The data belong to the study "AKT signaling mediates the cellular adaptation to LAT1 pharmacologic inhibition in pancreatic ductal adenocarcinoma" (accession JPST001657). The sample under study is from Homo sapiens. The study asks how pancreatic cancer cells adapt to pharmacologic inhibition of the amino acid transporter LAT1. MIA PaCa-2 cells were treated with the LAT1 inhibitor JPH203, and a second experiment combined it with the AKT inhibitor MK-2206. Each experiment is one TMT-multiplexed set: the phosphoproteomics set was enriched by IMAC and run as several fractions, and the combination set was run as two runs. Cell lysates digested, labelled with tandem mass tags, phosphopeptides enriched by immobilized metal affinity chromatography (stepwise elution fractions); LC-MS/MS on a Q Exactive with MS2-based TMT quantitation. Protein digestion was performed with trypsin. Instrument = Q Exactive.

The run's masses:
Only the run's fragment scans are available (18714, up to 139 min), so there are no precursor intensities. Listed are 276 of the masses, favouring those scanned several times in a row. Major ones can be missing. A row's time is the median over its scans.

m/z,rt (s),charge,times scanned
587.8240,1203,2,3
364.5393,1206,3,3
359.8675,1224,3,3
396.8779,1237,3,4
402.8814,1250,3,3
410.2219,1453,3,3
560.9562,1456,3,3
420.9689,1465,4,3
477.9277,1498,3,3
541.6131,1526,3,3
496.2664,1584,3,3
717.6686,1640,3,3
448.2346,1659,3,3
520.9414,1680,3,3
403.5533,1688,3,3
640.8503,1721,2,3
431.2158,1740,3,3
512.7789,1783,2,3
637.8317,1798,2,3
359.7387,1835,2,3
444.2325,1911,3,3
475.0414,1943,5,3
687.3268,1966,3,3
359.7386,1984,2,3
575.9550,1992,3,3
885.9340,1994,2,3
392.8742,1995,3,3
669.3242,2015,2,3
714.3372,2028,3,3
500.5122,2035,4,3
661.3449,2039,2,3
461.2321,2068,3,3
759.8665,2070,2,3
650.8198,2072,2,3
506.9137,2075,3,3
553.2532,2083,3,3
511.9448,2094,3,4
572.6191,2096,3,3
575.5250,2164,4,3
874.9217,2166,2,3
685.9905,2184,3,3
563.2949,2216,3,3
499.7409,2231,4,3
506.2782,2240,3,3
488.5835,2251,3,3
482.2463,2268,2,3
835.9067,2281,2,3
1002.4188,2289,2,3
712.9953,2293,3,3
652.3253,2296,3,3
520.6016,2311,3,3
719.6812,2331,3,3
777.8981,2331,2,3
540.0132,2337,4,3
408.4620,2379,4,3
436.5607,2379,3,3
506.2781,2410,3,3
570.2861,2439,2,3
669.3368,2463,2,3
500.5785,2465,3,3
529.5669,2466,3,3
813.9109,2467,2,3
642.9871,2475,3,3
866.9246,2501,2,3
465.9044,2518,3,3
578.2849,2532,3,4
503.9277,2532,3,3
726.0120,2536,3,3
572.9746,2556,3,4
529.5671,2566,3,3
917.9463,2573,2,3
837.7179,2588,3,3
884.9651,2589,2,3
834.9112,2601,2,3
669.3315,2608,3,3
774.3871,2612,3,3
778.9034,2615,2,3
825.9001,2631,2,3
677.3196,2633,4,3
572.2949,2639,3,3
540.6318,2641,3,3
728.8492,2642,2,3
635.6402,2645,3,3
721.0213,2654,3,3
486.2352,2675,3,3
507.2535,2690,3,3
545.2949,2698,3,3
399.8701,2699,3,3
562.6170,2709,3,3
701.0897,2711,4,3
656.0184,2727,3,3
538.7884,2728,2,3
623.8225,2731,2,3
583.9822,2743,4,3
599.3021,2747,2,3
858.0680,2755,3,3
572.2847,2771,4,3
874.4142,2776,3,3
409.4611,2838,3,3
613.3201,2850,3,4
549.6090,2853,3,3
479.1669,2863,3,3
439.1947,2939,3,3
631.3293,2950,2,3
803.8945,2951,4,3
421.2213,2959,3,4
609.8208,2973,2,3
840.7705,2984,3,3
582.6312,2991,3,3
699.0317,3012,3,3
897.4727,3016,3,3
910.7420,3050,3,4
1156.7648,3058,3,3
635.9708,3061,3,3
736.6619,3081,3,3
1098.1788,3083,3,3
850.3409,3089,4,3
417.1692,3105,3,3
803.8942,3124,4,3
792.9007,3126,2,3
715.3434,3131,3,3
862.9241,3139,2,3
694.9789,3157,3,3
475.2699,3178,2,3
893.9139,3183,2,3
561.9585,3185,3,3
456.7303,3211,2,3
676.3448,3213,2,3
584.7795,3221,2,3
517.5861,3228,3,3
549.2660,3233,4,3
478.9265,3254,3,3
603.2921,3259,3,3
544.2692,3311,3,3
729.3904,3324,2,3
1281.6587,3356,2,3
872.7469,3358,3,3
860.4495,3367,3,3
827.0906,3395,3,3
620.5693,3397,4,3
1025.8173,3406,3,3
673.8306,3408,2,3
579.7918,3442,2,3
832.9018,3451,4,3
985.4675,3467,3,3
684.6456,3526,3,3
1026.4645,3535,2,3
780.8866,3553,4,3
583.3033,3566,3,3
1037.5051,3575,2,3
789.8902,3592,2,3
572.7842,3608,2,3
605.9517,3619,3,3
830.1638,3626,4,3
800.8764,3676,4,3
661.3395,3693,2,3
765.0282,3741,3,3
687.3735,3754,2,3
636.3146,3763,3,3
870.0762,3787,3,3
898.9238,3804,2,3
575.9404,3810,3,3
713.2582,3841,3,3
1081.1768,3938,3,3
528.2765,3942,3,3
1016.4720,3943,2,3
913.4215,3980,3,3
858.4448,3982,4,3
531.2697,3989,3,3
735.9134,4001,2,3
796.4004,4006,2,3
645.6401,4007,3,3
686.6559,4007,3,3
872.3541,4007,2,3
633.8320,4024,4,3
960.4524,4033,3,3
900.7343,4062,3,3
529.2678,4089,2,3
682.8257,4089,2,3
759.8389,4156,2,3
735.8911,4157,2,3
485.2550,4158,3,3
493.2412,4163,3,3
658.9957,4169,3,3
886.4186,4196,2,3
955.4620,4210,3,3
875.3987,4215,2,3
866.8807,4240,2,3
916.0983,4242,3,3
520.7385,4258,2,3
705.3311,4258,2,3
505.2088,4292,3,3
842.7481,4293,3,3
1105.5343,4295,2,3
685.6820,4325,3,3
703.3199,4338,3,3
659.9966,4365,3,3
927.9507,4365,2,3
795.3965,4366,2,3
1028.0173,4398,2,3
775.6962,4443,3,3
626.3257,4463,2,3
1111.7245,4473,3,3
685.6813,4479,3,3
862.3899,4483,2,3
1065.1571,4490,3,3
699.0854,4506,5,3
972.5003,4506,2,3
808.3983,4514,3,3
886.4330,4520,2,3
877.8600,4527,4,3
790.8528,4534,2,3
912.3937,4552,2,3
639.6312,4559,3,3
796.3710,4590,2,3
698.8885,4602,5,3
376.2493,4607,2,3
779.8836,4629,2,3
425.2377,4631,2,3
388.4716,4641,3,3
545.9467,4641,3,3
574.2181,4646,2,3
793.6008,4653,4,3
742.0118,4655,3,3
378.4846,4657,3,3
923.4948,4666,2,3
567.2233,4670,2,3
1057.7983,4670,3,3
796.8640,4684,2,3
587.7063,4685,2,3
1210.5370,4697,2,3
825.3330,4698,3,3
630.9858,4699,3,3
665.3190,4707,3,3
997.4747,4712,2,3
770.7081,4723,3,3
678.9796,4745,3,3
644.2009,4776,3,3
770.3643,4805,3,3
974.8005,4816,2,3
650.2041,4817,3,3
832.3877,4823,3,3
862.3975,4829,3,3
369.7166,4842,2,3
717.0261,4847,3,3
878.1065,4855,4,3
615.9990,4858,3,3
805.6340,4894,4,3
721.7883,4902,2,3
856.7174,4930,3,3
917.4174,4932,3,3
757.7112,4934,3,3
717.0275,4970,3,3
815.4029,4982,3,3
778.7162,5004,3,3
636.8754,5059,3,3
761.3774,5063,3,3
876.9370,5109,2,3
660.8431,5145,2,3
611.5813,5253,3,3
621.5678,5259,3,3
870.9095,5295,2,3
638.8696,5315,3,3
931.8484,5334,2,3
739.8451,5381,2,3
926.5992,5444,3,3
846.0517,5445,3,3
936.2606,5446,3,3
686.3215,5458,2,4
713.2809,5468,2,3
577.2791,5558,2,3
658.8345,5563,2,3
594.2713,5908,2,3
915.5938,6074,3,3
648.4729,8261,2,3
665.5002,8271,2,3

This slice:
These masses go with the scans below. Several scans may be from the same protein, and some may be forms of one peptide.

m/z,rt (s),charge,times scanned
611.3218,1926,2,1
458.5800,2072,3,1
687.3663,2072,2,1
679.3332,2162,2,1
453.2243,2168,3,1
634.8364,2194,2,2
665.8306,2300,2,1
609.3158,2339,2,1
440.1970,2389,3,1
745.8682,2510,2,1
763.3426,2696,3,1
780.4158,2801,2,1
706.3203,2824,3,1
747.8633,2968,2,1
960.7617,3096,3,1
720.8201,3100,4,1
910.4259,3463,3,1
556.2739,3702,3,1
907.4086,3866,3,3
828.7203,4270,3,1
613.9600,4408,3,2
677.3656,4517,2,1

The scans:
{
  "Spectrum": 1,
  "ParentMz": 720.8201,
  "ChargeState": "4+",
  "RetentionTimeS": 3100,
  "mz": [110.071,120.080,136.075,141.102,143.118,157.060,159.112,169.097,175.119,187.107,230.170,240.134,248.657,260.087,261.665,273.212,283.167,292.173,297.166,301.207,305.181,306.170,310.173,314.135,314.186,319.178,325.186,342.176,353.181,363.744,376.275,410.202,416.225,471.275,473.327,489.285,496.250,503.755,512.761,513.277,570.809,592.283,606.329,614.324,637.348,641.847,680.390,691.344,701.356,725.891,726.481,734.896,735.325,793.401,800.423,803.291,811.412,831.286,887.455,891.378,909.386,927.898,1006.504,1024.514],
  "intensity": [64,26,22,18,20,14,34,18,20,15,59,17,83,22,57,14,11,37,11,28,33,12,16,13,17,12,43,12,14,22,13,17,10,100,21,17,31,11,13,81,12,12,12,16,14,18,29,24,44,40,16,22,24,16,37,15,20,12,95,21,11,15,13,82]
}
Assignments:
110.071 imm H
120.080 imm F
159.112 int. SV-CO
169.097 int. SV-H2O
175.119 y1
187.107 int. SV
230.170 cleaved tag
260.087 int. SGD
273.212 a1
301.207 b1
342.176 y10^3
353.181 int. TPGP
416.225 y4
471.275 b3-H3PO4
496.250 y5-NH3
503.755 y10-H2O^2
512.761 y10^2
513.277 y5
614.324 y6
701.356 y7
735.325 b5-H2O
800.423 y8
887.455 y9
909.386 b7-H2O
927.898 y18^2
1006.504 y10-H2O
1024.514 y10
Best candidate: [TMT6plex]-ATS[Phospho]PSSSVSGDFDDGHHSVSTPGPSR (50%); or [TMT6plex]-ATSPS[Phospho]SSVSGDFDDGHHSVSTPGPSR (20%); or [TMT6plex]-AT[Phospho]SPSSSVSGDFDDGHHSVSTPGPSR (10%); or [TMT6plex]-ATSPSS[Phospho]SVSGDFDDGHHSVSTPGPSR (5%); or anything else (15%)
Protein: Protein polybromo-1 (PBRM1, Q86U86)

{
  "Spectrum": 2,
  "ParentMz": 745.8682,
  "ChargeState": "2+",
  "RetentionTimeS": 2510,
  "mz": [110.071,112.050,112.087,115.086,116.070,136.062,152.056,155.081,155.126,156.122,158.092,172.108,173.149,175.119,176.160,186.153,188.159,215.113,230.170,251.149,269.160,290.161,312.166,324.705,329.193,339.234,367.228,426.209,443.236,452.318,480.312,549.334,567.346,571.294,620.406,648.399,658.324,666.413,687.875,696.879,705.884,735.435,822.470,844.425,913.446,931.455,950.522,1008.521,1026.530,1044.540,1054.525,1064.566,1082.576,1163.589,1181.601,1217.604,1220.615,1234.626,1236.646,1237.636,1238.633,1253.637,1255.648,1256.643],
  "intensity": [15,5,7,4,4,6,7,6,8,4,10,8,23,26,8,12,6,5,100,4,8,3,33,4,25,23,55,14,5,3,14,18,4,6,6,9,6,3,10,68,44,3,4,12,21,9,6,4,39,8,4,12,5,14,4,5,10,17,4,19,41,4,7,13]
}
Assignments:
110.071 imm H
112.087 imm R-NH3
155.081 int. PG
158.092 y1-NH3
175.119 y1
215.113 y2-NH3
230.170 cleaved tag
312.166 y3-NH3
329.193 y3
339.234 a1
367.228 b1
426.209 y4-NH3
443.236 y4
452.318 a2
480.312 b2
549.334 b3-H3PO4
571.294 y5
648.399 b4-H3PO4
658.324 y6
696.879 p-H3PO4^2
735.435 b5-H3PO4
822.470 b6-H3PO4
844.425 y8
913.446 y9-H3PO4
950.522 b7-H3PO4
1026.530 y10-H3PO4
1064.566 b8-H3PO4
Best candidate: [TMT6plex]-HLS[Phospho]VSSQNPGR (70%); or [TMT6plex]-HLSVS[Phospho]SQNPGR (25%)
Protein: Mitogen-activated protein kinase kinase kinase 3 (MAP3K3, Q99759)

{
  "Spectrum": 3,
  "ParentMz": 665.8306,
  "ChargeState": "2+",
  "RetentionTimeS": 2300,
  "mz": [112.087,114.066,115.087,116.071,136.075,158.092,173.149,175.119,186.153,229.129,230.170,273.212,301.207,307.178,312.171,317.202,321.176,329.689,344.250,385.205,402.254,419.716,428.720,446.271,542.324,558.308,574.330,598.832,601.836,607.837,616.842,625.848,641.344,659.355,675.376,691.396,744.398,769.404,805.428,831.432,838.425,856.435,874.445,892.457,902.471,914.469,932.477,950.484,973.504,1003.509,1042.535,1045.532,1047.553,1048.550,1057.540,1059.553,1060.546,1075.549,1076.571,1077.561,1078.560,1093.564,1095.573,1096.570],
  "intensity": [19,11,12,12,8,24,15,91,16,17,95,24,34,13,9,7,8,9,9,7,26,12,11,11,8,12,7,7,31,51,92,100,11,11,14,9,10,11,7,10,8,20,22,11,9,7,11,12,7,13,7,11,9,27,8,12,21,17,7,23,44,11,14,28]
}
Assignments:
112.087 imm R-NH3
158.092 y1-NH3
175.119 y1
229.129 y2-NH3
230.170 cleaved tag
273.212 a1
301.207 b1
402.254 b2
446.271 y4
558.308 b4-H3PO4
574.330 y5
616.842 p-H3PO4^2
659.355 b5-H3PO4
675.376 y6
744.398 y7-H3PO4
831.432 y8-H3PO4
874.445 b7-H3PO4
932.477 y9-H3PO4
Best candidate: [TMT6plex]-ATSS[Phospho]TQSLAR (85%); or [TMT6plex]-ATS[Phospho]STQSLAR (15%)
Protein: Nuclear mitotic apparatus protein 1 (NUMA1, Q14980)

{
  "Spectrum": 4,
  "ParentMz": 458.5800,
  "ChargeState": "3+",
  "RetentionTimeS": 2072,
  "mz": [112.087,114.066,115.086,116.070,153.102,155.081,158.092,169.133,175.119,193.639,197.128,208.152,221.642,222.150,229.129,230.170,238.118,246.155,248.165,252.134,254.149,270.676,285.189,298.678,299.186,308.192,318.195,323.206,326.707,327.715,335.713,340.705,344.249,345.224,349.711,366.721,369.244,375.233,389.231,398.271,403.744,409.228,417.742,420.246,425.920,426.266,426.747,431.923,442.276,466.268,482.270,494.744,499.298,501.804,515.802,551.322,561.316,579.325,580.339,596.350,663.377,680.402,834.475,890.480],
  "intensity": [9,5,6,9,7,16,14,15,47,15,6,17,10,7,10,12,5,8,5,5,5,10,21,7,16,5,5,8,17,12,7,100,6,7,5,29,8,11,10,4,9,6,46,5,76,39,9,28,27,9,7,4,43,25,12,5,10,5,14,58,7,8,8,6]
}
Assignments:
112.087 imm R-NH3
155.081 int. GP
158.092 y1-NH3
169.133 int. PV-CO
175.119 y1
193.639 b1^2
197.128 int. PV
221.642 y4^2
222.150 b2^2
229.129 y2-NH3
230.170 cleaved tag
246.155 y2
252.134 int. PGP
254.149 int. GPV
270.676 b3^2
298.678 y6^2
299.186 b4^2
340.705 b5-H3PO4^2
345.224 y3
389.231 b6-H3PO4^2
417.742 b7-H3PO4^2
425.920 p-H3PO4^3
426.266 b2-NH3
442.276 y4
466.268 b8-H3PO4^2
482.270 y5-NH3
499.298 y5
515.802 b9-H3PO4^2
551.322 b10-H3PO4^2
579.325 y6-NH3
580.339 b4-NH3
596.350 y6
680.402 b5-H3PO4
834.475 b7-H3PO4
890.480 y10-H3PO4
Best candidate: [TMT6plex]-RGPGT[Phospho]PGPVAR (99%)
Protein: ADP-ribosylation factor-like protein 6-interacting protein 6 (ARL6IP6, Q8N6S5)

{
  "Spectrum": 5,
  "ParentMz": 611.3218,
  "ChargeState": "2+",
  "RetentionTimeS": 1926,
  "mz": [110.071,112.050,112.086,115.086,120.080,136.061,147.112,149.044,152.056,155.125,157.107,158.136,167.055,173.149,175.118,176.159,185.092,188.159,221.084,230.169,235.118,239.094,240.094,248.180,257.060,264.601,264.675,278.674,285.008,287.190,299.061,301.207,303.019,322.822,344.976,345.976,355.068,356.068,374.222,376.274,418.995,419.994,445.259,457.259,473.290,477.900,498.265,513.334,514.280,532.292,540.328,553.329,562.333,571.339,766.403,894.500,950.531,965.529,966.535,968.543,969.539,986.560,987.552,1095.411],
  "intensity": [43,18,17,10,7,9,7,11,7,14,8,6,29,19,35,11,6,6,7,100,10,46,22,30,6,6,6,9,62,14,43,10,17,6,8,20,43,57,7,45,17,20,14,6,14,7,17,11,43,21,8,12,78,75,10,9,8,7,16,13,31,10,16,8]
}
Assignments:
110.071 imm H
230.169 cleaved tag
287.190 b1
374.222 b2
376.274 y1
445.259 b3
513.334 y2
514.280 b4-H3PO4
562.333 p-H3PO4^2
Best candidate: [TMT6plex]-GSAS[Phospho]PHK[TMT6plex] (99%)
Protein: CXXC-type zinc finger protein 1 (CXXC1, Q9P0U4)

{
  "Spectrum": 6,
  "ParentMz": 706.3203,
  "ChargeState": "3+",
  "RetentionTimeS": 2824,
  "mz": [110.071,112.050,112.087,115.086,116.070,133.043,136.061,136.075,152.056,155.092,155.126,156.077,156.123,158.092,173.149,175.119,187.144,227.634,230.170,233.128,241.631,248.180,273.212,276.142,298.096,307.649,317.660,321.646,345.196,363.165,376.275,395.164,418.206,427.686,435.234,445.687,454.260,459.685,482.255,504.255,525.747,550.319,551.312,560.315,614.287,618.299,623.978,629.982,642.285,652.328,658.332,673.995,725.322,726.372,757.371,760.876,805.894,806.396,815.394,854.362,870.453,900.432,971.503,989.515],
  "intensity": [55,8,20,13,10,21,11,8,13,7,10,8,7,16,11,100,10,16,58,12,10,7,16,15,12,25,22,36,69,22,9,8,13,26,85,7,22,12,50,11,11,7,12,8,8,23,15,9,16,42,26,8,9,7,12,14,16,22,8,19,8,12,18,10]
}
Assignments:
110.071 imm H
112.087 imm R-NH3
133.043 imm C(cam)
136.075 imm Y
158.092 y1-NH3
175.119 y1
230.170 cleaved tag
241.631 b2^2
298.096 int. HC[Carbamidomethyl]
321.646 b3^2
345.196 b1
395.164 b4^2
418.206 y3-NH3
427.686 y6-H2O^2
435.234 y3
454.260 a2
459.685 b5^2
482.255 b2
504.255 y4-H3PO4
551.312 y9-H3PO4^2
614.287 a3
618.299 y5-H3PO4
642.285 b3
725.322 b4-CH4SO
854.362 y6-H2O
Best candidate: [TMT6plex]-DHC[Carbamidomethyl]M[Oxidation]EITIRNS[Phospho]PYR (98%)
Protein: Cyclin-dependent kinase 11A (CDK11A, Q9UQ88)

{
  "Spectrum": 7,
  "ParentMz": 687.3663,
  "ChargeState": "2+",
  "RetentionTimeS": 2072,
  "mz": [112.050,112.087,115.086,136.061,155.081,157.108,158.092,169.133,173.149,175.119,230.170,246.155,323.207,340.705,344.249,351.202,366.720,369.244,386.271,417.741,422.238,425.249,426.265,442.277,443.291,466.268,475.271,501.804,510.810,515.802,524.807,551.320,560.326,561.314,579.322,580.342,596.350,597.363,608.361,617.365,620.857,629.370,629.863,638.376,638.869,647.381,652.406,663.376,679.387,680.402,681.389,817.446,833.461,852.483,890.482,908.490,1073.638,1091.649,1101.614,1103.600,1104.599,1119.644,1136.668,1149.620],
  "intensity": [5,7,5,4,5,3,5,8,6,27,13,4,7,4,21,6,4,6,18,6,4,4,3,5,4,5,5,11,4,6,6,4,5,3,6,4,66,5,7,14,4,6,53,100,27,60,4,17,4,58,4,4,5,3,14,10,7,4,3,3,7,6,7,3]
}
The same neutral mass as scan 4, at another charge and at about the same time. The peaks in common include that scan's y1, y2, y4 and y6.
Assignments:
112.087 imm R-NH3
155.081 int. GP
157.108 y1-H2O
158.092 y1-NH3
175.119 y1
230.170 cleaved tag
246.155 y2
340.705 b5-H3PO4^2
351.202 int. PGPV
386.271 b1
417.741 b7-H3PO4^2
422.238 int. PGPVA
425.249 y4-NH3
426.265 b2-NH3
442.277 y4
443.291 b2
466.268 b8-H3PO4^2
515.802 b9-H3PO4^2
551.320 b10-H3PO4^2
579.322 y6-NH3
580.342 b4-NH3
596.350 y6
597.363 b4
638.376 p-H3PO4^2
679.387 y7-H3PO4
680.402 b5-H3PO4
833.461 y9-H3PO4
890.482 y10-H3PO4
Best candidate: [TMT6plex]-RGPGT[Phospho]PGPVAR (99%)
Protein: ADP-ribosylation factor-like protein 6-interacting protein 6 (ARL6IP6, Q8N6S5)

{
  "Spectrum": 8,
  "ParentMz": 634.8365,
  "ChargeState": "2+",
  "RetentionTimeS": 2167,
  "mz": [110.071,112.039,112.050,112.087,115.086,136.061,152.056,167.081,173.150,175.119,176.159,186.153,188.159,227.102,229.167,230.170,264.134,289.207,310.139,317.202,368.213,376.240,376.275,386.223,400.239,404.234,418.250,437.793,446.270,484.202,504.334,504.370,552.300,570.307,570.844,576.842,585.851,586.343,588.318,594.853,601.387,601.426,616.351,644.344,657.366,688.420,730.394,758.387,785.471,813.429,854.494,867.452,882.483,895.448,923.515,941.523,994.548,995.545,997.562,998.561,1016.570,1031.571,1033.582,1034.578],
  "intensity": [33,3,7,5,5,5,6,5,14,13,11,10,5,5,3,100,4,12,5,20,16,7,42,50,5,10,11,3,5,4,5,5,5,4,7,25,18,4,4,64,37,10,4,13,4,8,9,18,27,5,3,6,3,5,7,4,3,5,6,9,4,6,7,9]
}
Assignments:
230.170 cleaved tag
289.207 a1
317.202 b1
376.275 y1
386.223 b2-H3PO4
484.202 b2
504.334 y2
570.307 b4-H3PO4
585.851 p-H3PO4^2
601.387 y3
688.420 y4
785.471 y5
854.494 y6-H3PO4
Best candidate: [TMT6plex]-SS[Phospho]PSPQK[TMT6plex] (99%)
Protein: Isoform 2 of AP-3 complex subunit delta-1 (AP3D1, O14617-2) (or a close relative)

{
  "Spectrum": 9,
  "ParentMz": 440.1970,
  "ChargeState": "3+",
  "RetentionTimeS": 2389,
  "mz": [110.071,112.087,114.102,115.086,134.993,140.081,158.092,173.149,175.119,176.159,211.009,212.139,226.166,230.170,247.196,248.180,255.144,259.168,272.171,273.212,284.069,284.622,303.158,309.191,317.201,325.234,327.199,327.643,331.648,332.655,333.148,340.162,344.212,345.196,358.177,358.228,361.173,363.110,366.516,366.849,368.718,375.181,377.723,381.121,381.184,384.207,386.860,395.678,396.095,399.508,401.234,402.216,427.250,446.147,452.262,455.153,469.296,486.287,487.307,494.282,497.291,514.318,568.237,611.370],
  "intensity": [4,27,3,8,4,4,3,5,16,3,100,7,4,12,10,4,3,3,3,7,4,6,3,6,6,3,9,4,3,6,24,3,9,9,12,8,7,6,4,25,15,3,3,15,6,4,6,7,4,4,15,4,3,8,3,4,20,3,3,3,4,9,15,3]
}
Assignments: none made
Best candidate: no reliable match

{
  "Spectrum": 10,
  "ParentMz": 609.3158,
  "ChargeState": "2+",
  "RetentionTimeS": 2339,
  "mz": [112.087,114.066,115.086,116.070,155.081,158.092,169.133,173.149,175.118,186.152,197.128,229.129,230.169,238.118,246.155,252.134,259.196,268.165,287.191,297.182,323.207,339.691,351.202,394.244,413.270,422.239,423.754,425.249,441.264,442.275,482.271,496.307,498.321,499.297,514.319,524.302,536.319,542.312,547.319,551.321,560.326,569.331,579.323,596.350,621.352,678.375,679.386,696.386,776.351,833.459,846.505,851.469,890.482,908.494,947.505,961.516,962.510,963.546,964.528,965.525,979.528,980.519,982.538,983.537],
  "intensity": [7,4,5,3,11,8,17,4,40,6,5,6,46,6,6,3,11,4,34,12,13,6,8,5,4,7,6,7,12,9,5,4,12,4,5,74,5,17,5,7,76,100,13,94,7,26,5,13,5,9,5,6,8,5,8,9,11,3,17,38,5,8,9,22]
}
Compared with scan 7, this peptide measures about 156.10 Da lighter. Recurring here: that scan's y1, y2, y4 and y6. Moved by the same mass: scan 7's b2 to 287.191 (b1 here), b4 to 441.264 (b3 here).
Assignments:
112.087 imm R-NH3
155.081 int. PG
158.092 y1-NH3
169.133 int. PV-CO
175.118 y1
197.128 int. PV
229.129 y2-NH3
230.169 cleaved tag
246.155 y2
252.134 int. PGP
259.196 a1
268.165 int. PVA
287.191 b1
351.202 int. PGPV
413.270 a3
422.239 int. PGPVA
425.249 y4-NH3
441.264 b3
442.275 y4
482.271 y5-NH3
499.297 y5
524.302 b4-H3PO4
560.326 p-H3PO4^2
579.323 y6-NH3
596.350 y6
621.352 b5-H3PO4
678.375 b6-H3PO4
679.386 y7-H3PO4
776.351 b6
833.459 y9-H3PO4
Best candidate: [TMT6plex]-GPGT[Phospho]PGPVAR (99%)
Protein: ADP-ribosylation factor-like protein 6-interacting protein 6 (ARL6IP6, Q8N6S5)

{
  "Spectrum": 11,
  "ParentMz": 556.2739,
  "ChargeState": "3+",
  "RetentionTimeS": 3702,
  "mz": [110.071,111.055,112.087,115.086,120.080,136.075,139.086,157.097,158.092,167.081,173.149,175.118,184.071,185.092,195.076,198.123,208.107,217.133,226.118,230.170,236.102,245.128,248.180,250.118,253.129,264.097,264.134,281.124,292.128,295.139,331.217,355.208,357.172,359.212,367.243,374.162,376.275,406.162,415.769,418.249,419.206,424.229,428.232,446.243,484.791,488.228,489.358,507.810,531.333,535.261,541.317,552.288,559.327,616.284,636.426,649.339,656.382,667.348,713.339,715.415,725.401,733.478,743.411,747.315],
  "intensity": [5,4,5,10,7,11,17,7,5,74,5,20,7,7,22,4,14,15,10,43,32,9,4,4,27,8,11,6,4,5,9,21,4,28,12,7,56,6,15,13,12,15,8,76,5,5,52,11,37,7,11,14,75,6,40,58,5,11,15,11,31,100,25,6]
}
Assignments:
112.087 imm R-NH3
158.092 y1-NH3
175.118 y1
230.170 cleaved tag
331.217 a1
355.208 y3-CH4SO
357.172 y6-H3PO4^2
359.212 b1
374.162 y6-CH4SO^2
406.162 y6^2
418.249 a2
419.206 y3
428.232 b2-H2O
446.243 b2
488.228 y4-H3PO4
531.333 a3
541.317 b3-H2O
559.327 b3
616.284 y5-H3PO4
656.382 b4
713.339 y6-H3PO4
715.415 a5
725.401 b5-H2O
743.411 b5
747.315 y6-CH4SO
Best candidate: [TMT6plex]-ESIPSLPQS[Phospho]PM[Oxidation]R (99%)
Protein: Histone-lysine N-methyltransferase 2C (KMT2C, Q8NEZ4)

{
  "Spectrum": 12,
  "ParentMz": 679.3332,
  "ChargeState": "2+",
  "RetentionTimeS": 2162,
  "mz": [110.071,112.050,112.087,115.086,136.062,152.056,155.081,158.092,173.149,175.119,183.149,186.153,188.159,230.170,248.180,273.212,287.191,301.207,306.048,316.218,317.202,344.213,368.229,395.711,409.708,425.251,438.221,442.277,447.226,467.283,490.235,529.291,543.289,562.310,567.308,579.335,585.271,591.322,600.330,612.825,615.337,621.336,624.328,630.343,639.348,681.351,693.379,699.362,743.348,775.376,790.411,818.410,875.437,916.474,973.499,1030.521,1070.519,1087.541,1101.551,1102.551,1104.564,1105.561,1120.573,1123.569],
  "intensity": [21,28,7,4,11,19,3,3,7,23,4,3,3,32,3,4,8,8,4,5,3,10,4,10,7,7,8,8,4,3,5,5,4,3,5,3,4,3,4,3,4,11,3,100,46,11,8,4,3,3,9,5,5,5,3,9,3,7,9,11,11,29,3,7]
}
Assignments:
110.071 imm H
112.087 imm R-NH3
155.081 int. GP
158.092 y1-NH3
175.119 y1
230.170 cleaved tag
287.191 b1
316.218 a2
344.213 b2
368.229 y3-NH3
409.708 b8-H3PO4^2
425.251 y4-NH3
438.221 b9-H3PO4^2
442.277 y4
543.289 b11-H3PO4^2
562.310 y5-NH3
567.308 b5-H3PO4
579.335 y5
624.328 b6-H3PO4
630.343 p-H3PO4^2
681.351 b7-H3PO4
693.379 y7
818.410 b8-H3PO4
875.437 b9-H3PO4
916.474 y10-H3PO4
973.499 y11-H3PO4
Best candidate: [TMT6plex]-GGPGS[Phospho]GGHGPLR (99%)
Protein: Zinc finger protein 687 (ZNF687, Q8N1G0)

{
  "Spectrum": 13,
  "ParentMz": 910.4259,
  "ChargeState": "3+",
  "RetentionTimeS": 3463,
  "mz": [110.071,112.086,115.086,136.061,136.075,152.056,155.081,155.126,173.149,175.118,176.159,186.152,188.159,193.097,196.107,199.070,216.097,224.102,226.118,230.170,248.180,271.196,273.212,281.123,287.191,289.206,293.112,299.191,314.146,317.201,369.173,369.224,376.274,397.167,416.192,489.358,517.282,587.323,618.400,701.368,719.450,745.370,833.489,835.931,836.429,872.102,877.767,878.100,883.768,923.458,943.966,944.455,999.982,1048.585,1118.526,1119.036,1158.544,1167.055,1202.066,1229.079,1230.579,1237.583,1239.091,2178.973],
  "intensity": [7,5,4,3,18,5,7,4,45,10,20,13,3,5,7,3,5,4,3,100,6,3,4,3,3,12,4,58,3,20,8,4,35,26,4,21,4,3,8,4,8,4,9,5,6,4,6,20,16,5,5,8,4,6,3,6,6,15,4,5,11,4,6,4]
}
Assignments:
112.086 imm R-NH3
136.075 imm Y
230.170 cleaved tag
369.173 a1
376.274 y1
397.167 b1
489.358 y2
618.400 y3
719.450 y4
745.370 b5-H3PO4
833.489 y5
835.931 y12^2
836.429 y12^2 isotope
877.767 p-H3PO4^3
943.966 y14^2
999.982 y15-NH3^2
1048.585 y7
1118.526 y17^2
1119.036 y17^2 isotope
1158.544 y18-NH3^2
1167.055 y18^2
Best candidate: [TMT6plex]-S[Phospho]PGYESESSRYESQNTELK[TMT6plex] (99%)
Protein: Zinc finger protein 768 (ZNF768, Q9H5H4)

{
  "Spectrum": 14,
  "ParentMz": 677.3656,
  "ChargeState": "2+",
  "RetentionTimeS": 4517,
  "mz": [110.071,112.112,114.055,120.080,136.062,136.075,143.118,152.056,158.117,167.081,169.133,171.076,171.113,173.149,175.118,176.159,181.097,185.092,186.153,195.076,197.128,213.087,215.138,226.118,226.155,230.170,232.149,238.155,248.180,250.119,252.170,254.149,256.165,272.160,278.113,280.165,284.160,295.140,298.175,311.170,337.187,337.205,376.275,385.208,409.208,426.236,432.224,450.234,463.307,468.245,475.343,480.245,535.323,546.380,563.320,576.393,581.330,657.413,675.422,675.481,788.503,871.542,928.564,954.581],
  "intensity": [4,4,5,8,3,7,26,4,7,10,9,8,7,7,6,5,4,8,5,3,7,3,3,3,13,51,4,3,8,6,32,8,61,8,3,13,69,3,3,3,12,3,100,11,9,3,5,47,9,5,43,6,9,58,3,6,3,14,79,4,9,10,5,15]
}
Assignments:
114.055 b1
143.118 int. GI-CO
171.076 b2
171.113 int. GI
197.128 int. IT-H2O
215.138 int. IT
230.170 cleaved tag
254.149 int. GIT-H2O
256.165 a3
272.160 int. GIT
284.160 b3
376.275 y1
385.208 b4
468.245 b5-H3PO4
475.343 y2
546.380 y3
581.330 b6-H3PO4
657.413 y4-H2O
675.422 y4
788.503 y5
871.542 y6-H3PO4
Best candidate: [Acetyl]-AGITT[Phospho]IEAVK[TMT6plex] (98%)
Protein: Isoform 2 of Tropomyosin alpha-3 chain (TPM3, P06753-2) (or a close relative)

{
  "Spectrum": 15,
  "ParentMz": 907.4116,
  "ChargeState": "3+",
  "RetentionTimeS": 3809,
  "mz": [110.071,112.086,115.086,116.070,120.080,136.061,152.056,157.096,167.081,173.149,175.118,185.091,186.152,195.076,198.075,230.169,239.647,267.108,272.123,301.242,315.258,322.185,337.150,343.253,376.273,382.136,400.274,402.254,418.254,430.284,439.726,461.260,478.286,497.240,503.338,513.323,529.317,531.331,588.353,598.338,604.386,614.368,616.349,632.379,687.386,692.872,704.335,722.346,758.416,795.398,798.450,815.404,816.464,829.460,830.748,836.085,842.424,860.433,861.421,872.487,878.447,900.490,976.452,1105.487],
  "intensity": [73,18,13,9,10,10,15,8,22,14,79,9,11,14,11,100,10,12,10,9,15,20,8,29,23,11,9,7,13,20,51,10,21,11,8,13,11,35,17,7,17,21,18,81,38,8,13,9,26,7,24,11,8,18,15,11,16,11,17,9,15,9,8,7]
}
Assignments:
110.071 imm H
112.086 imm R-NH3
120.080 imm F
157.096 int. GV
167.081 int. PS-H2O
175.118 y1
185.091 int. PS
230.169 cleaved tag
239.647 y3^2
267.108 int. HE
272.123 int. DGV
315.258 a1
343.253 b1
382.136 int. HED
430.284 b2
439.726 y7^2
461.260 y3-NH3
478.286 y3
497.240 y8^2
503.338 a3
513.323 b3-H2O
531.331 b3
604.386 a4
614.368 b4-H2O
632.379 b4
798.450 b6-H2O
816.464 b6
860.433 y7-H2O
861.421 y7-NH3
878.447 y7
976.452 y8-NH3
1105.487 y9-NH3
Best candidate: [TMT6plex]-LSTTPSPTS[Phospho]S[Phospho]LHEDGVEDFRR (25%); or [TMT6plex]-LSTTPSPT[Phospho]SS[Phospho]LHEDGVEDFRR (20%); or [TMT6plex]-LSTTPSPT[Phospho]S[Phospho]SLHEDGVEDFRR (20%); or [TMT6plex]-LSTTPS[Phospho]PTS[Phospho]SLHEDGVEDFRR (10%); or anything else (25%)
Protein: TOX high mobility group box family member 4 (TOX4, O94842), if the peptide is right

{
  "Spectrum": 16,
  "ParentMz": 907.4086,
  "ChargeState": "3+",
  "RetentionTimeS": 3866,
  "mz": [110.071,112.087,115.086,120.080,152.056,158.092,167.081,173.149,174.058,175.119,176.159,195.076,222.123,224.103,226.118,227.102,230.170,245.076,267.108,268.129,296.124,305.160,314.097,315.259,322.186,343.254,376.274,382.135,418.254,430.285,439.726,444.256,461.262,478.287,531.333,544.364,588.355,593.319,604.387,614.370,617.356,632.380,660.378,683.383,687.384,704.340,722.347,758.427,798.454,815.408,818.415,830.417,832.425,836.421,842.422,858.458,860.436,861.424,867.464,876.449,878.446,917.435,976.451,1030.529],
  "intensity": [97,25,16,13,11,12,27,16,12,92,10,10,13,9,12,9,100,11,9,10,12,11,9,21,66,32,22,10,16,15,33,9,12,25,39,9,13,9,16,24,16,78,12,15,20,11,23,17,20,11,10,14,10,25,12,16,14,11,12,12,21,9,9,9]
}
Assignments:
110.071 imm H
112.087 imm R-NH3
120.080 imm F
158.092 y1-NH3
175.119 y1
230.170 cleaved tag
245.076 int. ED
267.108 int. HE
315.259 a1
343.254 b1
382.135 int. HED
430.285 b2
439.726 y7^2
461.262 y3-NH3
478.287 y3
531.333 b3
593.319 y4
604.387 a4
614.370 b4-H2O
632.380 b4
704.340 y5-H2O
798.454 b6-H3PO4
860.436 y7-H2O
861.424 y7-NH3
878.446 y7
976.451 y8-NH3
Best candidate: [TMT6plex]-LSTTPS[Phospho]PTS[Phospho]SLHEDGVEDFRR (35%); or [TMT6plex]-LSTTPS[Phospho]PTSS[Phospho]LHEDGVEDFRR (30%); or [TMT6plex]-LSTTPS[Phospho]PT[Phospho]SSLHEDGVEDFRR (25%)
Protein: TOX high mobility group box family member 4 (TOX4, O94842)

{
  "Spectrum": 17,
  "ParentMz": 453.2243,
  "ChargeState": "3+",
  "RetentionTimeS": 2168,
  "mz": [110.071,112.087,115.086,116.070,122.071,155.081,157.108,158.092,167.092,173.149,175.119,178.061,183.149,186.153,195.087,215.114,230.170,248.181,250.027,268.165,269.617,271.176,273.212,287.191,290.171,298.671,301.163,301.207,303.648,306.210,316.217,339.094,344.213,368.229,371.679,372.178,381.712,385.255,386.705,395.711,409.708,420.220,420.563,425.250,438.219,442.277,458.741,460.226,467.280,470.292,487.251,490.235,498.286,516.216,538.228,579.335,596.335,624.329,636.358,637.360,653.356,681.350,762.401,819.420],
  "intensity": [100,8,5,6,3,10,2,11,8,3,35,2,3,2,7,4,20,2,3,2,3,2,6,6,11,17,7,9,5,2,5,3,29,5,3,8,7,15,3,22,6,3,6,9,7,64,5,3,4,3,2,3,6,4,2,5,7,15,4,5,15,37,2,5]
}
Same neutral mass as scan 12, in a different charge state and at about the same time. Recurring here: scan 12's b1, b2, y1, y4 and y5.
Assignments:
110.071 imm H
112.087 imm R-NH3
155.081 int. GP
157.108 y1-H2O
158.092 y1-NH3
167.092 int. GH-CO
175.119 y1
195.087 int. GH
230.170 cleaved tag
268.165 int. GPL
271.176 y2-NH3
287.191 b1
290.171 y5^2
316.217 a2
344.213 b2
368.229 y3-NH3
385.255 y3
409.708 b8-H3PO4^2
420.563 p-H3PO4^3
425.250 y4-NH3
438.219 b9-H3PO4^2
442.277 y4
458.741 y10-H3PO4^2
470.292 a4
487.251 y11-H3PO4^2
498.286 b4
579.335 y5
624.329 b6-H3PO4
636.358 y6
681.350 b7-H3PO4
762.401 y8-H3PO4
819.420 y9-H3PO4
Best candidate: [TMT6plex]-GGPGS[Phospho]GGHGPLR (99%)
Protein: Zinc finger protein 687 (ZNF687, Q8N1G0)

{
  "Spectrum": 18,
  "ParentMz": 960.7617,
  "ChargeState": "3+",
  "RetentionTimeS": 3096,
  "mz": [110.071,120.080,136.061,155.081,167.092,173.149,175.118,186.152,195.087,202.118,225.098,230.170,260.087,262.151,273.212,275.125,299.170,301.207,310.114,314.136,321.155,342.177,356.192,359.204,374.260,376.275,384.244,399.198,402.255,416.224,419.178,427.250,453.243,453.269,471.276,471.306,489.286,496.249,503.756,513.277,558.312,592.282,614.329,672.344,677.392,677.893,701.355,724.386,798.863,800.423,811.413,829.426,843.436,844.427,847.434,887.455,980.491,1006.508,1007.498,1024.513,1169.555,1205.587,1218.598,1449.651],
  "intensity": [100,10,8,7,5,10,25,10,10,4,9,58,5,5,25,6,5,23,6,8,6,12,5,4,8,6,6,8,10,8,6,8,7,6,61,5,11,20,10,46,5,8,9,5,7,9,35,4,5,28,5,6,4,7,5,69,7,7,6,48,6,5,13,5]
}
Assignments:
110.071 imm H
120.080 imm F
155.081 int. PG
167.092 int. GH-CO
175.118 y1
195.087 int. GH
225.098 int. HS
230.170 cleaved tag
262.151 y2
273.212 a1
275.125 int. HH
301.207 b1
310.114 int. DGH
342.177 y3-NH3
359.204 y3
374.260 a2
384.244 b2-H2O
399.198 y4-NH3
402.255 b2
416.224 y4
419.178 int. GHHS
471.276 b3-H2O
489.286 b3
496.249 y5-NH3
503.756 y10-H2O^2
513.277 y5
614.329 y6
701.355 y7
800.423 y8
829.426 b7-H2O
847.434 b7
887.455 y9
1006.508 y10-H2O
1007.498 y10-NH3
1024.513 y10
1218.598 y12
Best candidate: [TMT6plex]-ATSPSSSVS[Phospho]GDFDDGHHSVSTPGPSR (50%); or [TMT6plex]-ATSPS[Phospho]SSVSGDFDDGHHSVSTPGPSR (15%); or [TMT6plex]-ATS[Phospho]PSSSVSGDFDDGHHSVSTPGPSR (15%); or [TMT6plex]-ATSPSS[Phospho]SVSGDFDDGHHSVSTPGPSR (10%)
Protein: Protein polybromo-1 (PBRM1, Q86U86)

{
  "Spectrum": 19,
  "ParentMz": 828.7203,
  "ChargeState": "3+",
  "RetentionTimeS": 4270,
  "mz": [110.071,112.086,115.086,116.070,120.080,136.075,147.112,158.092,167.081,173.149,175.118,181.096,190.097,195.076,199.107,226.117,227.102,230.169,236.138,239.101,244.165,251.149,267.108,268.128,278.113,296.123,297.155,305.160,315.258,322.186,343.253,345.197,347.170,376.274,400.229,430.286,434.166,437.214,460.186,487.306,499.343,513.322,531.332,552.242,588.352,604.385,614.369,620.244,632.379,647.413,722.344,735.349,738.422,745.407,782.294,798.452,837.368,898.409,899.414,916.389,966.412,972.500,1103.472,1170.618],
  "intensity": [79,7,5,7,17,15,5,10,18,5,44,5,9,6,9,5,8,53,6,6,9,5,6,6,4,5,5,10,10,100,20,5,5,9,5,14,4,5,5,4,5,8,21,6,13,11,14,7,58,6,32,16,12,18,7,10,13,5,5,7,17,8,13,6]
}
Assignments:
110.071 imm H
112.086 imm R-NH3
120.080 imm F
158.092 y1-NH3
175.118 y1
181.096 int. TP-H2O
199.107 int. TP
230.169 cleaved tag
251.149 int. LH
267.108 int. HE
305.160 y2-NH3
315.258 a1
322.186 y2
343.253 b1
430.286 b2
437.214 y3
513.322 b3-H2O
531.332 b3
552.242 y9^2
604.385 a4
614.369 b4-H2O
632.379 b4
722.344 y6
798.452 b6-H3PO4
837.368 y7
966.412 y8
1103.472 y9
1170.618 b10-H3PO4
Best candidate: [TMT6plex]-LSTTPS[Phospho]PTSSLHEDGVEDFR (65%); or [TMT6plex]-LSTTPSPTSS[Phospho]LHEDGVEDFR (10%); or [TMT6plex]-LSTTPSPTS[Phospho]SLHEDGVEDFR (10%); or [TMT6plex]-LSTTPSPT[Phospho]SSLHEDGVEDFR (10%)
Protein: TOX high mobility group box family member 4 (TOX4, O94842)

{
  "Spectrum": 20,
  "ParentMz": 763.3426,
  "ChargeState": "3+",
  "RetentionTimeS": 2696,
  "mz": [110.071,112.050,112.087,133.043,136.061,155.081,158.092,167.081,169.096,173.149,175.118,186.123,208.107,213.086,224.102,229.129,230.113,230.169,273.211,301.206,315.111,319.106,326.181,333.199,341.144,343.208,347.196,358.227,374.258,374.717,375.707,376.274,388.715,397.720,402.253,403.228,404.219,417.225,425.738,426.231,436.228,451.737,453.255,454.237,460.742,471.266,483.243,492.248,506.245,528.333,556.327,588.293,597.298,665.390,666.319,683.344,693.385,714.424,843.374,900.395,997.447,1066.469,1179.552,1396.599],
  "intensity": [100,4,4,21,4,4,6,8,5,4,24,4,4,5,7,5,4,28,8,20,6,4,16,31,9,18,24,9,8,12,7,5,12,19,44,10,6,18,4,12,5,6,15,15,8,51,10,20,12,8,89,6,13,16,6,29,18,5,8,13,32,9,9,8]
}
Assignments:
110.071 imm H
112.087 imm R-NH3
133.043 imm C(cam)
155.081 int. PG
158.092 y1-NH3
169.096 int. PA
175.118 y1
213.086 int. PD
229.129 y2-NH3
230.169 cleaved tag
273.211 a1
301.206 b1
315.111 int. PGC[Carbamidomethyl]
319.106 int. TGC[Carbamidomethyl]
326.181 y3-NH3
341.144 int. PDQ
343.208 y3
347.196 b5^2
374.258 a2
388.715 b6-H2O^2
397.720 b6^2
402.253 b2
417.225 b7-H2O^2
426.231 b7^2
453.255 y4-H2O
454.237 y4-NH3
471.266 y4
506.245 b8^2
528.333 a4
556.327 b4
597.298 b10-H3PO4^2
665.390 a5
666.319 y6-NH3
683.344 y6
693.385 b5
843.374 y7
900.395 y8
997.447 y9
1066.469 y10-H3PO4
1179.552 y11-H3PO4
1396.599 y13-H3PO4
Best candidate: [TMT6plex]-ATPGHTGC[Carbamidomethyl]LS[Phospho]PGC[Carbamidomethyl]PDQPAR (99%)
Protein: PIDD1 alternative open reading frame protein (PIDD1, C0HMD6)

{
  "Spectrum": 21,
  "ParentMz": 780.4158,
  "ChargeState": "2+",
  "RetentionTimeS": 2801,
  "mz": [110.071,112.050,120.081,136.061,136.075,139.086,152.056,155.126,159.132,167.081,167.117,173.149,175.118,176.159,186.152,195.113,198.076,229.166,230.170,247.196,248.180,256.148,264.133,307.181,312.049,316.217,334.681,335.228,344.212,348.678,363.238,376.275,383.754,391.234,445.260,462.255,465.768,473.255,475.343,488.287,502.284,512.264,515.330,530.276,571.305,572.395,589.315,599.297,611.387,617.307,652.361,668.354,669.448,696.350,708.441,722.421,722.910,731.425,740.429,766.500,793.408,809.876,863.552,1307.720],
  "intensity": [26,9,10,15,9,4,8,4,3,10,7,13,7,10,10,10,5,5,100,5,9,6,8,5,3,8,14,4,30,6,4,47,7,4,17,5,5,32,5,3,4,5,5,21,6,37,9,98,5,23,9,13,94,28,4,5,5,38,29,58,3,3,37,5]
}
Assignments: none made
Best candidate: no confident match

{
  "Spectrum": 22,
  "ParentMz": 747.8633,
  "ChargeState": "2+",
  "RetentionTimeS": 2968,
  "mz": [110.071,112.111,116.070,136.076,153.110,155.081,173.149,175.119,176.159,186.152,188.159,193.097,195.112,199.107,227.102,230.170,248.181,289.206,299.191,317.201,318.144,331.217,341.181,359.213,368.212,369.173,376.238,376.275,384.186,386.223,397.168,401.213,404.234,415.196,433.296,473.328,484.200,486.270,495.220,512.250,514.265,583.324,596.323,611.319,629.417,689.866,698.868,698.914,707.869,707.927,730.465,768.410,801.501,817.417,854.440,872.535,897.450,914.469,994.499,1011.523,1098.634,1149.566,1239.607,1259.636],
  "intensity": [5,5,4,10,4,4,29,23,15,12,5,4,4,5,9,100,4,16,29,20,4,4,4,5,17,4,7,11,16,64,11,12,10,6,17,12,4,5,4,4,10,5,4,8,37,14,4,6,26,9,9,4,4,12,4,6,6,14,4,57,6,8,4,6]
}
Assignments:
136.076 imm Y
175.119 y1
230.170 cleaved tag
289.206 a1
317.201 b1
318.144 int. PGY
384.186 y3-NH3
386.223 b2-H3PO4
401.213 y3
415.196 int. PPGY
484.200 b2
512.250 int. PPPGY
514.265 int. PPGYV
611.319 int. PPPGYV
698.868 p-H3PO4^2
817.417 y7
914.469 y8
994.499 y9-NH3
1011.523 y9
Best candidate: [TMT6plex]-SS[Phospho]PPPGYVPER (60%); or [TMT6plex]-S[Phospho]SPPPGYVPER (40%)
Protein: Mitogen-activated protein kinase kinase kinase 3 (MAP3K3, Q99759)

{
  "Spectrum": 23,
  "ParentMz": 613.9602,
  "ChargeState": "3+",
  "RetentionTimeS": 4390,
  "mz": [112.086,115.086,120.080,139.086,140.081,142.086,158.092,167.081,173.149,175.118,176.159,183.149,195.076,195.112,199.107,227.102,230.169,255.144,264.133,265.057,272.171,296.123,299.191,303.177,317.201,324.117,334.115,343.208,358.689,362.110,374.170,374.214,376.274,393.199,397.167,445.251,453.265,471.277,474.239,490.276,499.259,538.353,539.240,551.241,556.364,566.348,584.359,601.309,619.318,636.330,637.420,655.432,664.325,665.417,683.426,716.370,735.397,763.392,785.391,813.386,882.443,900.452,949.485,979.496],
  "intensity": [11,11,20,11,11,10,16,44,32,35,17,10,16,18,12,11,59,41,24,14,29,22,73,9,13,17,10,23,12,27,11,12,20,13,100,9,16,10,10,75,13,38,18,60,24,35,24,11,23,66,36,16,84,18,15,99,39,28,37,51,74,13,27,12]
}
Assignments:
112.086 imm R-NH3
120.080 imm F
158.092 y1-NH3
175.118 y1
195.112 int. PP
199.107 int. PE-CO
227.102 int. PE
230.169 cleaved tag
255.144 y2-NH3
265.057 int. PS[Phospho]
272.171 y2
343.208 y3
358.689 y6^2
362.110 int. PPS[Phospho]
374.170 int. PEF
393.199 y7-H3PO4^2
397.167 b1
453.265 b3-H3PO4
490.276 y4
539.240 y9^2
551.241 b3
566.348 b4-H3PO4
601.309 y5-H2O
619.318 y5
636.330 a4
664.325 b4
665.417 b5-H3PO4
716.370 y6
735.397 a5
763.392 b5
785.391 y7-H3PO4
882.443 y8-H3PO4
979.496 y9-H3PO4
Best candidate: [TMT6plex]-S[Phospho]PGLVPPS[Phospho]PEFAPR (99%)
Protein: Zinc finger protein 768 (ZNF768, Q9H5H4)

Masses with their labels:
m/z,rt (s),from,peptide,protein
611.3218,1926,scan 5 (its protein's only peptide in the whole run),[TMT6plex]-GSAS[Phospho]PHK[TMT6plex],CXXC1 (rests on one peptide)
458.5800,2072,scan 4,[TMT6plex]-RGPGT[Phospho]PGPVAR,ARL6IP6
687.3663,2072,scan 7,[TMT6plex]-RGPGT[Phospho]PGPVAR,ARL6IP6
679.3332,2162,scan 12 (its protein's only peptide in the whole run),[TMT6plex]-GGPGS[Phospho]GGHGPLR,ZNF687 (rests on one peptide)
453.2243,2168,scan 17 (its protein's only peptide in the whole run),[TMT6plex]-GGPGS[Phospho]GGHGPLR,ZNF687 (rests on one peptide)
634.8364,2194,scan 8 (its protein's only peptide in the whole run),[TMT6plex]-SS[Phospho]PSPQK[TMT6plex],AP3D1 (or a close relative) (rests on one peptide)
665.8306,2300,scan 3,[TMT6plex]-ATSS[Phospho]TQSLAR (site uncertain),NUMA1
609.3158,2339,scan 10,[TMT6plex]-GPGT[Phospho]PGPVAR,ARL6IP6
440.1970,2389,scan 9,unknown,-
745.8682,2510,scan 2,[TMT6plex]-HLS[Phospho]VSSQNPGR (site uncertain),MAP3K3
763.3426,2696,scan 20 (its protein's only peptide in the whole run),[TMT6plex]-ATPGHTGC[Carbamidomethyl]LS[Phospho]PGC[Carbamidomethyl]PDQPAR,PIDD1 (rests on one peptide)
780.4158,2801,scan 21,unknown,-
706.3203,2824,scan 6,[TMT6plex]-DHC[Carbamidomethyl]M[Oxidation]EITIRNS[Phospho]PYR,CDK11A
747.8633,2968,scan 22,[TMT6plex]-SS[Phospho]PPPGYVPER (site uncertain),MAP3K3
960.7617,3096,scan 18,[TMT6plex]-ATSPSSSVS[Phospho]GDFDDGHHSVSTPGPSR (site uncertain),PBRM1
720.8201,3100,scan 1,[TMT6plex]-ATS[Phospho]PSSSVSGDFDDGHHSVSTPGPSR (site uncertain),PBRM1
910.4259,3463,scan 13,[TMT6plex]-S[Phospho]PGYESESSRYESQNTELK[TMT6plex],ZNF768
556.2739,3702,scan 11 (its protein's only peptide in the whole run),[TMT6plex]-ESIPSLPQS[Phospho]PM[Oxidation]R,KMT2C (rests on one peptide)
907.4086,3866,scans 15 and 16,[TMT6plex]-LSTTPS[Phospho]PTS[Phospho]SLHEDGVEDFRR (site uncertain),TOX4
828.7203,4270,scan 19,[TMT6plex]-LSTTPS[Phospho]PTSSLHEDGVEDFR (site uncertain),TOX4
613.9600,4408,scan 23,[TMT6plex]-S[Phospho]PGLVPPS[Phospho]PEFAPR,ZNF768
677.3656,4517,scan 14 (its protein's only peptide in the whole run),[Acetyl]-AGITT[Phospho]IEAVK[TMT6plex],TPM3 (or a close relative) (rests on one peptide)

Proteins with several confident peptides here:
- Scans 2 and 22: 2 peptides of Mitogen-activated protein kinase kinase kinase 3 (MAP3K3, Q99759). These scans cover residues 164-185 of its 626 residues.
- Scans 4, 7 and 10: 2 peptides of ADP-ribosylation factor-like protein 6-interacting protein 6 (ARL6IP6, Q8N6S5). These scans cover residues 15-25 of its 226 residues.
- Scans 13 and 23: 2 peptides of Zinc finger protein 768 (ZNF768, Q9H5H4). These scans cover residues 90-103 and 139-157 of its 540 residues.
- Scans 16 and 19: 2 peptides of TOX high mobility group box family member 4 (TOX4, O94842). These scans cover residues 173-193 of its 621 residues. Scan 15 may belong here too.